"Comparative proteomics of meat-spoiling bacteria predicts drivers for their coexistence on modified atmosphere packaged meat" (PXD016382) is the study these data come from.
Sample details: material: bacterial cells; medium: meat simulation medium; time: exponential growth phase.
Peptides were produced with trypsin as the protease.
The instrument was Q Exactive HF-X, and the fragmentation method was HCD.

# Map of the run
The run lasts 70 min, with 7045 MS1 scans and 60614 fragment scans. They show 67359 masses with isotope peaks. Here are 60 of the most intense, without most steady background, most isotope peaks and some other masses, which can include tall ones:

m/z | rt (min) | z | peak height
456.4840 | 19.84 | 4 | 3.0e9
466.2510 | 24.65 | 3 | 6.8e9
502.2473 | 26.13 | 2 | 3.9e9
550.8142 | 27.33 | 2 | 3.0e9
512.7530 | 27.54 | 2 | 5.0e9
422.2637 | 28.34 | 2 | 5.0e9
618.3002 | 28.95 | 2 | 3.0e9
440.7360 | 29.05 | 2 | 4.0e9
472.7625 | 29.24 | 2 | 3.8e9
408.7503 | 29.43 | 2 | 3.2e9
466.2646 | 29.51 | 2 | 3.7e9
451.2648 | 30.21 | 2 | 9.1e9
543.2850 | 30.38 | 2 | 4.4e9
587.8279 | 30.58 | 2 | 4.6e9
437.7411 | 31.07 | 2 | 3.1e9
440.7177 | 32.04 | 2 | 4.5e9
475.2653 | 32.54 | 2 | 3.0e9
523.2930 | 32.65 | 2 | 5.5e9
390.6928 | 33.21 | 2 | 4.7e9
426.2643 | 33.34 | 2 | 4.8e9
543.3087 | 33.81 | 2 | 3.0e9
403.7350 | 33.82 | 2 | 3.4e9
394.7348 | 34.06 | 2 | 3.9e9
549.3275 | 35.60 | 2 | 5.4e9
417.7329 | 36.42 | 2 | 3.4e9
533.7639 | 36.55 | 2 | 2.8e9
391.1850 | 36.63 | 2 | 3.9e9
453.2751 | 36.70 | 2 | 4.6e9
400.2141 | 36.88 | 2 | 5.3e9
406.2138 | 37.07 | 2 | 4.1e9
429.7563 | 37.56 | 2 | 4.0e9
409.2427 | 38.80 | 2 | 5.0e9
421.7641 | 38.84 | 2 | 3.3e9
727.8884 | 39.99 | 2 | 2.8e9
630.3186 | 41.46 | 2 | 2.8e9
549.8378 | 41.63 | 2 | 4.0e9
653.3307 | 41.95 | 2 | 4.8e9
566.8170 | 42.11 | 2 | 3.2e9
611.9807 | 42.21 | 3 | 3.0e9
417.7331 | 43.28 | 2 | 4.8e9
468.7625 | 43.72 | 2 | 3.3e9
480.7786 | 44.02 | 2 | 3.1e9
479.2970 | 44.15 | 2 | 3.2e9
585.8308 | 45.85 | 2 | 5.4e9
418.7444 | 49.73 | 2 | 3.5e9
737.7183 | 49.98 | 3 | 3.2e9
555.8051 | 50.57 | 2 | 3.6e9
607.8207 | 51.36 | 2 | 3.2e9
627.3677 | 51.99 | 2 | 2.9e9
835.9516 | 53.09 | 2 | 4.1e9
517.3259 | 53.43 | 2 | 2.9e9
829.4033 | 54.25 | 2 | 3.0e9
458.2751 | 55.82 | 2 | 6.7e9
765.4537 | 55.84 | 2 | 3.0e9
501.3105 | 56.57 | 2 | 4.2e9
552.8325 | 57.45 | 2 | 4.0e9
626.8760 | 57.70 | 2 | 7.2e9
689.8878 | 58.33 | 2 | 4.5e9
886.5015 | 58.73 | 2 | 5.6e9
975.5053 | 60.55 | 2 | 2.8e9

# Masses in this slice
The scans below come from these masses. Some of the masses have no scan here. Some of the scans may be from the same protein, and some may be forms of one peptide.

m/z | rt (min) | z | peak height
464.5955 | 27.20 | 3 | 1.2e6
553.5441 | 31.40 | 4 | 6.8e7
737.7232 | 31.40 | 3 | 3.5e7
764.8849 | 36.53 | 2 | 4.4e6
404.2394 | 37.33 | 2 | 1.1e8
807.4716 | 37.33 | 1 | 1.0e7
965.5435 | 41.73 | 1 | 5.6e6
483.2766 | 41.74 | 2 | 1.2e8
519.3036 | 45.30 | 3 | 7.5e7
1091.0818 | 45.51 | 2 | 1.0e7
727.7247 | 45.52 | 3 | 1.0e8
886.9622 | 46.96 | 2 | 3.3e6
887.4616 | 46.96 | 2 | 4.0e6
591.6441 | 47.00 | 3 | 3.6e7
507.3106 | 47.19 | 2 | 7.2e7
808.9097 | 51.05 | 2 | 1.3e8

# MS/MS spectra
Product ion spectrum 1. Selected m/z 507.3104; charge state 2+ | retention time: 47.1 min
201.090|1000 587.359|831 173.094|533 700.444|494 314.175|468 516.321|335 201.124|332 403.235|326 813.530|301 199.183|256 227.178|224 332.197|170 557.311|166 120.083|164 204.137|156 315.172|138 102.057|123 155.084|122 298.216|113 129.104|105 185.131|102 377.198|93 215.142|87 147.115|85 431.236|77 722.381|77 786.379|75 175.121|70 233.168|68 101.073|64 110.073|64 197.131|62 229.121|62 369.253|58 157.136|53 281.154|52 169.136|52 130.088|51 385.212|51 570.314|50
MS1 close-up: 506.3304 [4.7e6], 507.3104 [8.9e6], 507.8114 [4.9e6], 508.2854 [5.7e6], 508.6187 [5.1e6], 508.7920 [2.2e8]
ID: AELLALAQGK
Certainty: very strong
Annotated peaks:
201.090|1000 [b2] 587.359|831 [y6] 173.094|533 [a2] 700.444|494 [y7] 314.175|468 [b3] 516.321|335 [y5] 201.124|332 [unassigned] 403.235|326 [y4] 813.530|301 [y8] 199.183|256 [int(LL-CO)] 227.178|224 [int(LL)] 332.197|170 [y3] 557.311|166 [unassigned] 120.083|164 [unassigned] 204.137|156 [y2] 315.172|138 [y3-NH3] 102.057|123 [imm(E)] 155.084|122 [unassigned] 298.216|113 [int(LLA)] 129.104|105 [y1-H2O] 185.131|102 [int(LA)] 377.198|93 [unassigned] 215.142|87 [unassigned] 147.115|85 [y1] 431.236|77 [unassigned] 722.381|77 [unassigned] 786.379|75 [unassigned] 175.121|70 [unassigned] 233.168|68 [unassigned] 101.073|64 [imm(Q)] 110.073|64 [unassigned] 197.131|62 [unassigned] 229.121|62 [unassigned] 369.253|58 [int(LALA)] 157.136|53 [int(LA-CO)] 281.154|52 [unassigned] 169.136|52 [unassigned] 130.088|51 [y1-NH3] 385.212|51 [unassigned] 570.314|50 [unassigned]

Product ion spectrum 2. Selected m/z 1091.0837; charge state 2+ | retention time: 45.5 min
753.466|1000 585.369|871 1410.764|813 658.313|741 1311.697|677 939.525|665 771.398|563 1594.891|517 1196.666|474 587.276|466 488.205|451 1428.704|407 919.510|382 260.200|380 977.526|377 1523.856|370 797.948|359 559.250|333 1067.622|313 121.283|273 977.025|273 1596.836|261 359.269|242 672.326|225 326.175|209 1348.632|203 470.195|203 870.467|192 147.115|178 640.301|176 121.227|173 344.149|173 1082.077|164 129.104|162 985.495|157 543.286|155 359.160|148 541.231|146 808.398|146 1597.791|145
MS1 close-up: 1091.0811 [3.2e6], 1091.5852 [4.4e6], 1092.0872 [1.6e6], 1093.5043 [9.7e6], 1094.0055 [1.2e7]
ID: VEDSGVAIVDEKGEPAPEVLK
Certainty: very strong
Annotated peaks:
753.466|1000 [y7] 585.369|871 [y5] 1410.764|813 [y13] 658.313|741 [b7] 1311.697|677 [y12] 939.525|665 [y9] 771.398|563 [b8] 1594.891|517 [y15] 1196.666|474 [y11] 587.276|466 [b6] 488.205|451 [b5] 1428.704|407 [b14] 919.510|382 [y18++] 260.200|380 [y2] 977.526|377 [y19++ isotope] 1523.856|370 [y14] 797.948|359 [y15++] 559.250|333 [unassigned] 1067.622|313 [y10] 121.283|273 [unassigned] 977.025|273 [y19++] 1596.836|261 [unassigned] 359.269|242 [y3] 672.326|225 [unassigned] 326.175|209 [int(PEV)] 1348.632|203 [unassigned] 470.195|203 [b5-H2O] 870.467|192 [b9] 147.115|178 [y1] 640.301|176 [b7-H2O] 121.227|173 [unassigned] 344.149|173 [b3] 1082.077|164 [precursor-H2O++] 129.104|162 [y1-H2O] 985.495|157 [b10] 543.286|155 [unassigned] 359.160|148 [int(DSGV)] 541.231|146 [unassigned] 808.398|146 [unassigned] 1597.791|145 [unassigned]

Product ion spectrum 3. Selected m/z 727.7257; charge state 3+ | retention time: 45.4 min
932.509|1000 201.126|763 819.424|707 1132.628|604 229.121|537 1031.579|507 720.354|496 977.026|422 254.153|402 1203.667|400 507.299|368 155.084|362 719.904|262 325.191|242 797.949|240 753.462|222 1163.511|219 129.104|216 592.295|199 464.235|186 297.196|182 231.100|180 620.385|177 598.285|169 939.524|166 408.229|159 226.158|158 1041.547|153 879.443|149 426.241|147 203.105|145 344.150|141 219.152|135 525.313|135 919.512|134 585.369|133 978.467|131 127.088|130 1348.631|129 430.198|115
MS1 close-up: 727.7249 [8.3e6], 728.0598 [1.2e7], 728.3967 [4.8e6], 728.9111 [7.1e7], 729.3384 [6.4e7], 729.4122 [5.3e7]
Same neutral mass as scan 2, in a different charge state and at about the same time. Recurring here: that scan's b3, y5, y7, y9, y15++, y18++ and y19++.
ID: VEDSGVAIVDEKGEPAPEVLK
Certainty: strong
Annotated peaks:
932.509|1000 [unassigned] 201.126|763 [a2] 819.424|707 [unassigned] 1132.628|604 [unassigned] 229.121|537 [b2] 1031.579|507 [unassigned] 720.354|496 [unassigned] 977.026|422 [y19++] 254.153|402 [unassigned] 1203.667|400 [unassigned] 507.299|368 [unassigned] 155.084|362 [unassigned] 719.904|262 [unassigned] 325.191|242 [unassigned] 797.949|240 [y15++] 753.462|222 [y7] 1163.511|219 [unassigned] 129.104|216 [y1-H2O] 592.295|199 [unassigned] 464.235|186 [unassigned] 297.196|182 [unassigned] 231.100|180 [unassigned] 620.385|177 [unassigned] 598.285|169 [unassigned] 939.524|166 [y9] 408.229|159 [unassigned] 226.158|158 [unassigned] 1041.547|153 [y20++] 879.443|149 [unassigned] 426.241|147 [unassigned] 203.105|145 [unassigned] 344.150|141 [b3] 219.152|135 [unassigned] 525.313|135 [y10-H2O++] 919.512|134 [y18++] 585.369|133 [y5] 978.467|131 [unassigned] 127.088|130 [unassigned] 1348.631|129 [unassigned] 430.198|115 [int(DEKG)]

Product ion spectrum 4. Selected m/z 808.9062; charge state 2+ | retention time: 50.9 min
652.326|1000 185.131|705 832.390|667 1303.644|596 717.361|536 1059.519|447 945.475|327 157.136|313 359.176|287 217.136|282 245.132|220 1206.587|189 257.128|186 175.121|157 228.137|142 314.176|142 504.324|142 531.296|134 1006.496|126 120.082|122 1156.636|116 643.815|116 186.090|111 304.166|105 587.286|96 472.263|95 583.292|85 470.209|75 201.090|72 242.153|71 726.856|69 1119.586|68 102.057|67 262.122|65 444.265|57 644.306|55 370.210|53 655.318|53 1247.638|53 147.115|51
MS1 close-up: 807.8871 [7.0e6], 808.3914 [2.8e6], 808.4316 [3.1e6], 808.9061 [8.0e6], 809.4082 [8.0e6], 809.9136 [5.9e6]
ID: LAEPFNLDGENIER
Certainty: strong
Annotated peaks:
652.326|1000 [y11++] 185.131|705 [b2] 832.390|667 [y7] 1303.644|596 [y11] 717.361|536 [y6] 1059.519|447 [y9] 945.475|327 [y8] 157.136|313 [a2] 359.176|287 [int(PFN)] 217.136|282 [int(PF-CO)] 245.132|220 [int(PF)] 1206.587|189 [y10] 257.128|186 [unassigned] 175.121|157 [y1] 228.137|142 [int(NL)] 314.176|142 [b3] 504.324|142 [unassigned] 531.296|134 [y4] 1006.496|126 [unassigned] 120.082|122 [imm(F)] 1156.636|116 [unassigned] 643.815|116 [y11-NH3++] 186.090|111 [unassigned] 304.166|105 [y2] 587.286|96 [int(PFNLD)] 472.263|95 [int(PFNL)] 583.292|85 [unassigned] 470.209|75 [unassigned] 201.090|72 [int(AE)] 242.153|71 [unassigned] 726.856|69 [unassigned] 1119.586|68 [unassigned] 102.057|67 [imm(E)] 262.122|65 [int(FN)] 444.265|57 [unassigned] 644.306|55 [unassigned] 370.210|53 [unassigned] 655.318|53 [b6-NH3] 1247.638|53 [unassigned] 147.115|51 [unassigned]

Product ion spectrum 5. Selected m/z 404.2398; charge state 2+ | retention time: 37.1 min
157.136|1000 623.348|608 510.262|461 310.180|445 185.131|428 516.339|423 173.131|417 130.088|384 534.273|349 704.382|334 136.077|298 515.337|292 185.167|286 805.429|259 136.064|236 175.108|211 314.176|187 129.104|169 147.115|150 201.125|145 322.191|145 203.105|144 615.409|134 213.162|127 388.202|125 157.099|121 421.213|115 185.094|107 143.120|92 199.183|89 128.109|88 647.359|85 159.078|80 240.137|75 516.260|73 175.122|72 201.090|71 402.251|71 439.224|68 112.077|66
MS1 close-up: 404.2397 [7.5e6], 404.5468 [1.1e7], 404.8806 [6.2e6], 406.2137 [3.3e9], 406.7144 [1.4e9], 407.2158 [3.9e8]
ID: ALIAEYK
Certainty: very strong
Annotated peaks:
157.136|1000 [a2] 623.348|608 [y5] 510.262|461 [y4] 310.180|445 [y2] 185.131|428 [b2] 516.339|423 [unassigned] 173.131|417 [unassigned] 130.088|384 [y1-NH3] 534.273|349 [unassigned] 704.382|334 [unassigned] 136.077|298 [imm(Y)] 515.337|292 [unassigned] 185.167|286 [unassigned] 805.429|259 [unassigned] 136.064|236 [unassigned] 175.108|211 [unassigned] 314.176|187 [int(IAE)] 129.104|169 [y1-H2O] 147.115|150 [y1] 201.125|145 [unassigned] 322.191|145 [unassigned] 203.105|144 [unassigned] 615.409|134 [unassigned] 213.162|127 [unassigned] 388.202|125 [unassigned] 157.099|121 [unassigned] 421.213|115 [y3-H2O] 185.094|107 [unassigned] 143.120|92 [unassigned] 199.183|89 [unassigned] 128.109|88 [unassigned] 647.359|85 [unassigned] 159.078|80 [unassigned] 240.137|75 [unassigned] 516.260|73 [unassigned] 175.122|72 [unassigned] 201.090|71 [int(AE)] 402.251|71 [unassigned] 439.224|68 [y3] 112.077|66 [unassigned]

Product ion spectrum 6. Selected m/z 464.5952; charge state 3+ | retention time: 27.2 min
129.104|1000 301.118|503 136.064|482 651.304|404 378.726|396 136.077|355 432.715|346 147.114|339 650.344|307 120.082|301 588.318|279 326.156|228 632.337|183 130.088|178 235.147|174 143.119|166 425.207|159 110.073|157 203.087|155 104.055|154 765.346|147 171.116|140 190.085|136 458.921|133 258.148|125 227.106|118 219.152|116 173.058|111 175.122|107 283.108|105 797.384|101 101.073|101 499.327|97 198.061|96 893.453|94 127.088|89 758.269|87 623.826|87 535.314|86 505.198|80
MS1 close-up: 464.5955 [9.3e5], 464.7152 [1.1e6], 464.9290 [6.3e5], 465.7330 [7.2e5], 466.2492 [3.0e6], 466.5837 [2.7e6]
ID: KSGIIKNPEYDK
Certainty: very strong
Annotated peaks:
129.104|1000 [y1-H2O] 301.118|503 [unassigned] 136.064|482 [unassigned] 651.304|404 [y5] 378.726|396 [unassigned] 136.077|355 [imm(Y)] 432.715|346 [unassigned] 147.114|339 [y1] 650.344|307 [unassigned] 120.082|301 [unassigned] 588.318|279 [unassigned] 326.156|228 [y5++] 632.337|183 [y11++] 130.088|178 [y1-NH3] 235.147|174 [unassigned] 143.119|166 [unassigned] 425.207|159 [y3] 110.073|157 [unassigned] 203.087|155 [unassigned] 104.055|154 [unassigned] 765.346|147 [y6] 171.116|140 [unassigned] 190.085|136 [unassigned] 458.921|133 [precursor-NH3+++] 258.148|125 [int(SGI)] 227.106|118 [unassigned] 219.152|116 [unassigned] 173.058|111 [unassigned] 175.122|107 [unassigned] 283.108|105 [unassigned] 797.384|101 [unassigned] 101.073|101 [unassigned] 499.327|97 [b5] 198.061|96 [unassigned] 893.453|94 [y7] 127.088|89 [unassigned] 758.269|87 [unassigned] 623.826|87 [y11-NH3++] 535.314|86 [unassigned] 505.198|80 [int(PEYD)]

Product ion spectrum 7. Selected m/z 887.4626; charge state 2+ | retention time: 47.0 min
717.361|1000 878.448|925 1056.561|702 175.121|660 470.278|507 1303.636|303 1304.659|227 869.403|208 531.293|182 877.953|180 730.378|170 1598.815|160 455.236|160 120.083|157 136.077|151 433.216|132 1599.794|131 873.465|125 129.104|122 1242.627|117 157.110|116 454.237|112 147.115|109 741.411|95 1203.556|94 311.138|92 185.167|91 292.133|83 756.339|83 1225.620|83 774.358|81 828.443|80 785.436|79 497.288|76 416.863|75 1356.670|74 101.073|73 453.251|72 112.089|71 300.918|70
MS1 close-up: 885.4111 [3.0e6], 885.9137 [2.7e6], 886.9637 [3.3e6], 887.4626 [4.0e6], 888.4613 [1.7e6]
ID: RLAEPFNLDGENIER selected as M+1
Certainty: strong
Annotated peaks:
717.361|1000 [y6] 878.448|925 [precursor-NH3++] 1056.561|702 [b9] 175.121|660 [y1] 470.278|507 [b4] 1303.636|303 [y11] 1304.659|227 [unassigned] 869.403|208 [unassigned] 531.293|182 [y4] 877.953|180 [precursor-H2O++] 730.378|170 [unassigned] 1598.815|160 [unassigned] 455.236|160 [unassigned] 120.083|157 [imm(F)] 136.077|151 [unassigned] 433.216|132 [unassigned] 1599.794|131 [y14-NH3] 873.465|125 [unassigned] 129.104|122 [unassigned] 1242.627|117 [b11] 157.110|116 [y1-H2O] 454.237|112 [unassigned] 147.115|109 [unassigned] 741.411|95 [unassigned] 1203.556|94 [unassigned] 311.138|92 [unassigned] 185.167|91 [unassigned] 292.133|83 [unassigned] 756.339|83 [unassigned] 1225.620|83 [unassigned] 774.358|81 [unassigned] 828.443|80 [b7] 785.436|79 [unassigned] 497.288|76 [unassigned] 416.863|75 [unassigned] 1356.670|74 [b12] 101.073|73 [unassigned] 453.251|72 [b4-NH3] 112.089|71 [imm(R-NH3)] 300.918|70 [unassigned]

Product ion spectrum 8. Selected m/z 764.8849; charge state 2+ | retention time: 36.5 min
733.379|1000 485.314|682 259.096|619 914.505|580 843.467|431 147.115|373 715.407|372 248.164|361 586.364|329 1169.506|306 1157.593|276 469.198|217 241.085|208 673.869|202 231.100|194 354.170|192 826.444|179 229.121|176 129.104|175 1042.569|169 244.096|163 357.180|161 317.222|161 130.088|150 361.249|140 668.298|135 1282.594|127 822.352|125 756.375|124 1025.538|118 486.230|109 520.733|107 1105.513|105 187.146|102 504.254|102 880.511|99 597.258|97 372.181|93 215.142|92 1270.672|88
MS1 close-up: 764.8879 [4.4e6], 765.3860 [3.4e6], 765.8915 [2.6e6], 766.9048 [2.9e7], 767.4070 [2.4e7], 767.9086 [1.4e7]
ID: EELDQAQETPAGIK
Certainty: very strong
Annotated peaks:
733.379|1000 [unassigned] 485.314|682 [y5] 259.096|619 [b2] 914.505|580 [y9] 843.467|431 [y8] 147.115|373 [y1] 715.407|372 [y7] 248.164|361 [unassigned] 586.364|329 [y6] 1169.506|306 [unassigned] 1157.593|276 [y11] 469.198|217 [b4-H2O] 241.085|208 [b2-H2O] 673.869|202 [unassigned] 231.100|194 [a2] 354.170|192 [b3-H2O] 826.444|179 [y8-NH3] 229.121|176 [int(LD)] 129.104|175 [y1-H2O] 1042.569|169 [y10] 244.096|163 [int(DQ)] 357.180|161 [int(LDQ)] 317.222|161 [y3] 130.088|150 [y1-NH3] 361.249|140 [unassigned] 668.298|135 [b6-H2O] 1282.594|127 [unassigned] 822.352|125 [unassigned] 756.375|124 [precursor-NH3++] 1025.538|118 [y10-NH3] 486.230|109 [unassigned] 520.733|107 [unassigned] 1105.513|105 [unassigned] 187.146|102 [unassigned] 504.254|102 [unassigned] 880.511|99 [unassigned] 597.258|97 [b5-H2O] 372.181|93 [b3] 215.142|92 [unassigned] 1270.672|88 [y12]
Further peaks fit a co-eluting peptide: RNM(+15.99)TTSDFAEITK, 2+, precursor 765.38. Ions: y2 248.164, y3 361.249, b7 822.352, b10 1169.506, b11 1282.594

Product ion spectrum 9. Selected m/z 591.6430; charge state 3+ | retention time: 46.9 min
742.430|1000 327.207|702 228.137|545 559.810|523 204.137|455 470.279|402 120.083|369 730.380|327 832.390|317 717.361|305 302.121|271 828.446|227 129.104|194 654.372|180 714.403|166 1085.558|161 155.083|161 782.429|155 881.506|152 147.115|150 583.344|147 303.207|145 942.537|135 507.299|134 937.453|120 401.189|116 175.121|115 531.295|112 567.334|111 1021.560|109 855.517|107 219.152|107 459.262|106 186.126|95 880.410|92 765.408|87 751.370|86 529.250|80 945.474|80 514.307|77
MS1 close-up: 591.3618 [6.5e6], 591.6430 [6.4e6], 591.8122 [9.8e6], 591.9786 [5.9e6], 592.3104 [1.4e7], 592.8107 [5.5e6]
Against scan 4, the neutral mass is about 156.11 Da heavier. Recurring here: scan 4's y1, y4, y6, y7 and y8. Moved by the same mass: that scan's b3 to 470.279 (b4 here).
ID: RLAEPFNLDGENIER
Certainty: very strong
Annotated peaks:
742.430|1000 [unassigned] 327.207|702 [unassigned] 228.137|545 [unassigned] 559.810|523 [unassigned] 204.137|455 [unassigned] 470.279|402 [b4] 120.083|369 [imm(F)] 730.380|327 [unassigned] 832.390|317 [y7] 717.361|305 [y6] 302.121|271 [unassigned] 828.446|227 [b7] 129.104|194 [unassigned] 654.372|180 [unassigned] 714.403|166 [b6] 1085.558|161 [unassigned] 155.083|161 [unassigned] 782.429|155 [unassigned] 881.506|152 [unassigned] 147.115|150 [unassigned] 583.344|147 [unassigned] 303.207|145 [unassigned] 942.537|135 [unassigned] 507.299|134 [unassigned] 937.453|120 [unassigned] 401.189|116 [unassigned] 175.121|115 [y1] 531.295|112 [y4] 567.334|111 [b5] 1021.560|109 [unassigned] 855.517|107 [unassigned] 219.152|107 [unassigned] 459.262|106 [unassigned] 186.126|95 [unassigned] 880.410|92 [unassigned] 765.408|87 [unassigned] 751.370|86 [unassigned] 529.250|80 [unassigned] 945.474|80 [y8] 514.307|77 [unassigned]

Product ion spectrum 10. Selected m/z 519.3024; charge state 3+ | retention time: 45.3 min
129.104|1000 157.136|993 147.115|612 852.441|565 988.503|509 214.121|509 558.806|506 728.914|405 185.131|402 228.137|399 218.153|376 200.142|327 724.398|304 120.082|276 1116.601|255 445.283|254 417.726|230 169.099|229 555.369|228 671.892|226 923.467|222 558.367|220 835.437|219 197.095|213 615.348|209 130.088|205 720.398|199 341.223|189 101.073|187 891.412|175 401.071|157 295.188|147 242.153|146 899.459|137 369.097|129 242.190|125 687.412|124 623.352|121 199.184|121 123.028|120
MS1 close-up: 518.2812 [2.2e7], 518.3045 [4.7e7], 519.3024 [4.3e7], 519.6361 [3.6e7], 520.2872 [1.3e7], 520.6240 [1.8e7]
ID: VNLLKGDEEINIAK
Certainty: very strong
Annotated peaks:
129.104|1000 [y1-H2O] 157.136|993 [int(IA-CO)] 147.115|612 [y1] 852.441|565 [unassigned] 988.503|509 [y9] 214.121|509 [b2] 558.806|506 [y10++] 728.914|405 [y13++] 185.131|402 [int(IA)] 228.137|399 [int(NL)] 218.153|376 [y2] 200.142|327 [y2-H2O] 724.398|304 [unassigned] 120.082|276 [unassigned] 1116.601|255 [y10] 445.283|254 [y4] 417.726|230 [unassigned] 169.099|229 [unassigned] 555.369|228 [unassigned] 671.892|226 [y12++] 923.467|222 [unassigned] 558.367|220 [y5] 835.437|219 [unassigned] 197.095|213 [b2-NH3] 615.348|209 [y11++] 130.088|205 [y1-NH3] 720.398|199 [y13-NH3++] 341.223|189 [int(NLL)] 101.073|187 [unassigned] 891.412|175 [unassigned] 401.071|157 [unassigned] 295.188|147 [unassigned] 242.153|146 [unassigned] 899.459|137 [unassigned] 369.097|129 [unassigned] 242.190|125 [int(LK)] 687.412|124 [y6] 623.352|121 [unassigned] 199.184|121 [unassigned] 123.028|120 [unassigned]

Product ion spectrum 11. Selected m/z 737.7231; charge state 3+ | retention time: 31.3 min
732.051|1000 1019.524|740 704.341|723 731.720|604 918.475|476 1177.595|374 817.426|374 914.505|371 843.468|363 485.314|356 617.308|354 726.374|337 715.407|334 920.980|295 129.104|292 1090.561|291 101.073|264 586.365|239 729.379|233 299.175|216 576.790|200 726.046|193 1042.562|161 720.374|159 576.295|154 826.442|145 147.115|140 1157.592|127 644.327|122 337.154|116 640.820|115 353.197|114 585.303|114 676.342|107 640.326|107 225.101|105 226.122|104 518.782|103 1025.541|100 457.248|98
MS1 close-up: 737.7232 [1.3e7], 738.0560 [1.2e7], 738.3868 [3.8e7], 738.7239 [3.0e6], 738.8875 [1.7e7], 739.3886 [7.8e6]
Compared with scan 8, the neutral mass is about 682.39 Da heavier. Shared peaks include scan 8's y1, y5, y6, y7, y8, y9, y10 and y11.
ID: QNKPSKEELDQAQETPAGIK
Certainty: strong
Annotated peaks:
732.051|1000 [precursor-NH3+++] 1019.524|740 [unassigned] 704.341|723 [unassigned] 731.720|604 [precursor-H2O+++] 918.475|476 [unassigned] 1177.595|374 [unassigned] 817.426|374 [unassigned] 914.505|371 [y9] 843.468|363 [y8] 485.314|356 [y5] 617.308|354 [unassigned] 726.374|337 [unassigned] 715.407|334 [y7] 920.980|295 [y17++] 129.104|292 [y1-H2O] 1090.561|291 [unassigned] 101.073|264 [a1] 586.365|239 [y6] 729.379|233 [unassigned] 299.175|216 [unassigned] 576.790|200 [b10-NH3++] 726.046|193 [unassigned] 1042.562|161 [y10] 720.374|159 [unassigned] 576.295|154 [b10-H2O++] 826.442|145 [y8-NH3] 147.115|140 [y1] 1157.592|127 [y11] 644.327|122 [unassigned] 337.154|116 [unassigned] 640.820|115 [b11-NH3++] 353.197|114 [b3-H2O] 585.303|114 [b10++] 676.342|107 [b12-NH3++] 640.326|107 [b11-H2O++] 225.101|105 [b2-H2O] 226.122|104 [b4-NH3++] 518.782|103 [b9-H2O++] 1025.541|100 [y10-NH3] 457.248|98 [unassigned]
Further peaks fit a co-eluting peptide: LGQSATTLSGGEAQR, 2+, precursor 738.39. Ions: b3 299.175, b5 457.248, y6 617.308, y7 704.341, y8 817.426, y9 918.475, y10 1019.524, y11 1090.561, y12 1177.595

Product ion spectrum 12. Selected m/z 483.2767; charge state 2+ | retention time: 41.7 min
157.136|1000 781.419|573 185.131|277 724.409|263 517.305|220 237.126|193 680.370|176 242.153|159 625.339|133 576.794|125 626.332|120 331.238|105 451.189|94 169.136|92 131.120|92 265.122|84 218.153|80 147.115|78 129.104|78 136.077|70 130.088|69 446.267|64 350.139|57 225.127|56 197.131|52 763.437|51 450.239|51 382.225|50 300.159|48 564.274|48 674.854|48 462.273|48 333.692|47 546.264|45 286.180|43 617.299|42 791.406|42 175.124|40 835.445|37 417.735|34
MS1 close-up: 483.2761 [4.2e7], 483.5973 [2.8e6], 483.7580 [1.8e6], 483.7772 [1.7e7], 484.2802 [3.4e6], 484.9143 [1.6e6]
ID: AITYADLAK
Certainty: very strong
Annotated peaks:
157.136|1000 [a2] 781.419|573 [y7] 185.131|277 [b2] 724.409|263 [unassigned] 517.305|220 [y5] 237.126|193 [int(TY-CO)] 680.370|176 [y6] 242.153|159 [unassigned] 625.339|133 [unassigned] 576.794|125 [unassigned] 626.332|120 [unassigned] 331.238|105 [y3] 451.189|94 [int(TYAD)] 169.136|92 [unassigned] 131.120|92 [unassigned] 265.122|84 [int(TY)] 218.153|80 [y2] 147.115|78 [y1] 129.104|78 [y1-H2O] 136.077|70 [imm(Y)] 130.088|69 [y1-NH3] 446.267|64 [y4] 350.139|57 [int(YAD)] 225.127|56 [unassigned] 197.131|52 [unassigned] 763.437|51 [unassigned] 450.239|51 [unassigned] 382.225|50 [unassigned] 300.159|48 [int(ADL)] 564.274|48 [unassigned] 674.854|48 [unassigned] 462.273|48 [unassigned] 333.692|47 [unassigned] 546.264|45 [unassigned] 286.180|43 [b3] 617.299|42 [b6-H2O] 791.406|42 [unassigned] 175.124|40 [unassigned] 835.445|37 [unassigned] 417.735|34 [unassigned]

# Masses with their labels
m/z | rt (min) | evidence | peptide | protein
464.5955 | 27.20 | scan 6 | KSGIIKNPEYDK | rpoD
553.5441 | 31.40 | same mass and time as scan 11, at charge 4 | QNKPSKEELDQAQETPAGIK | rpoD
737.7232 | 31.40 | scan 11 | QNKPSKEELDQAQETPAGIK | rpoD
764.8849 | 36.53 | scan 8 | EELDQAQETPAGIK | rpoD
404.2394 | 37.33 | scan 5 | ALIAEYK | rpoD
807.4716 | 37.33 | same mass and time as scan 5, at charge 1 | ALIAEYK | rpoD
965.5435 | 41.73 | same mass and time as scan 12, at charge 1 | AITYADLAK | rpoD
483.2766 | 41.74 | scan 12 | AITYADLAK | rpoD
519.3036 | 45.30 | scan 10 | VNLLKGDEEINIAK | rpoD
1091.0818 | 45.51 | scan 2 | VEDSGVAIVDEKGEPAPEVLK | rpoD
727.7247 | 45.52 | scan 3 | VEDSGVAIVDEKGEPAPEVLK | rpoD
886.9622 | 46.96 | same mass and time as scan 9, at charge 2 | RLAEPFNLDGENIER | rpoD
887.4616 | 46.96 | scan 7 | RLAEPFNLDGENIER selected as M+1 | rpoD
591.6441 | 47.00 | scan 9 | RLAEPFNLDGENIER | rpoD
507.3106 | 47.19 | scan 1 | AELLALAQGK | rpoD
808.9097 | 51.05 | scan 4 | LAEPFNLDGENIER | rpoD

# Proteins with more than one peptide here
- Scans 1, 2, 3, 4, 5, 6, 7, 8, 9, 10, 11 and 12: 10 peptides of RNA polymerase sigma factor SigA (rpoD, A0A9Q3SYI3). These scans cover residues 31-40, 59-70, 74-80, 84-107, 112-132, 135-154 and 169-182 of its 432 residues.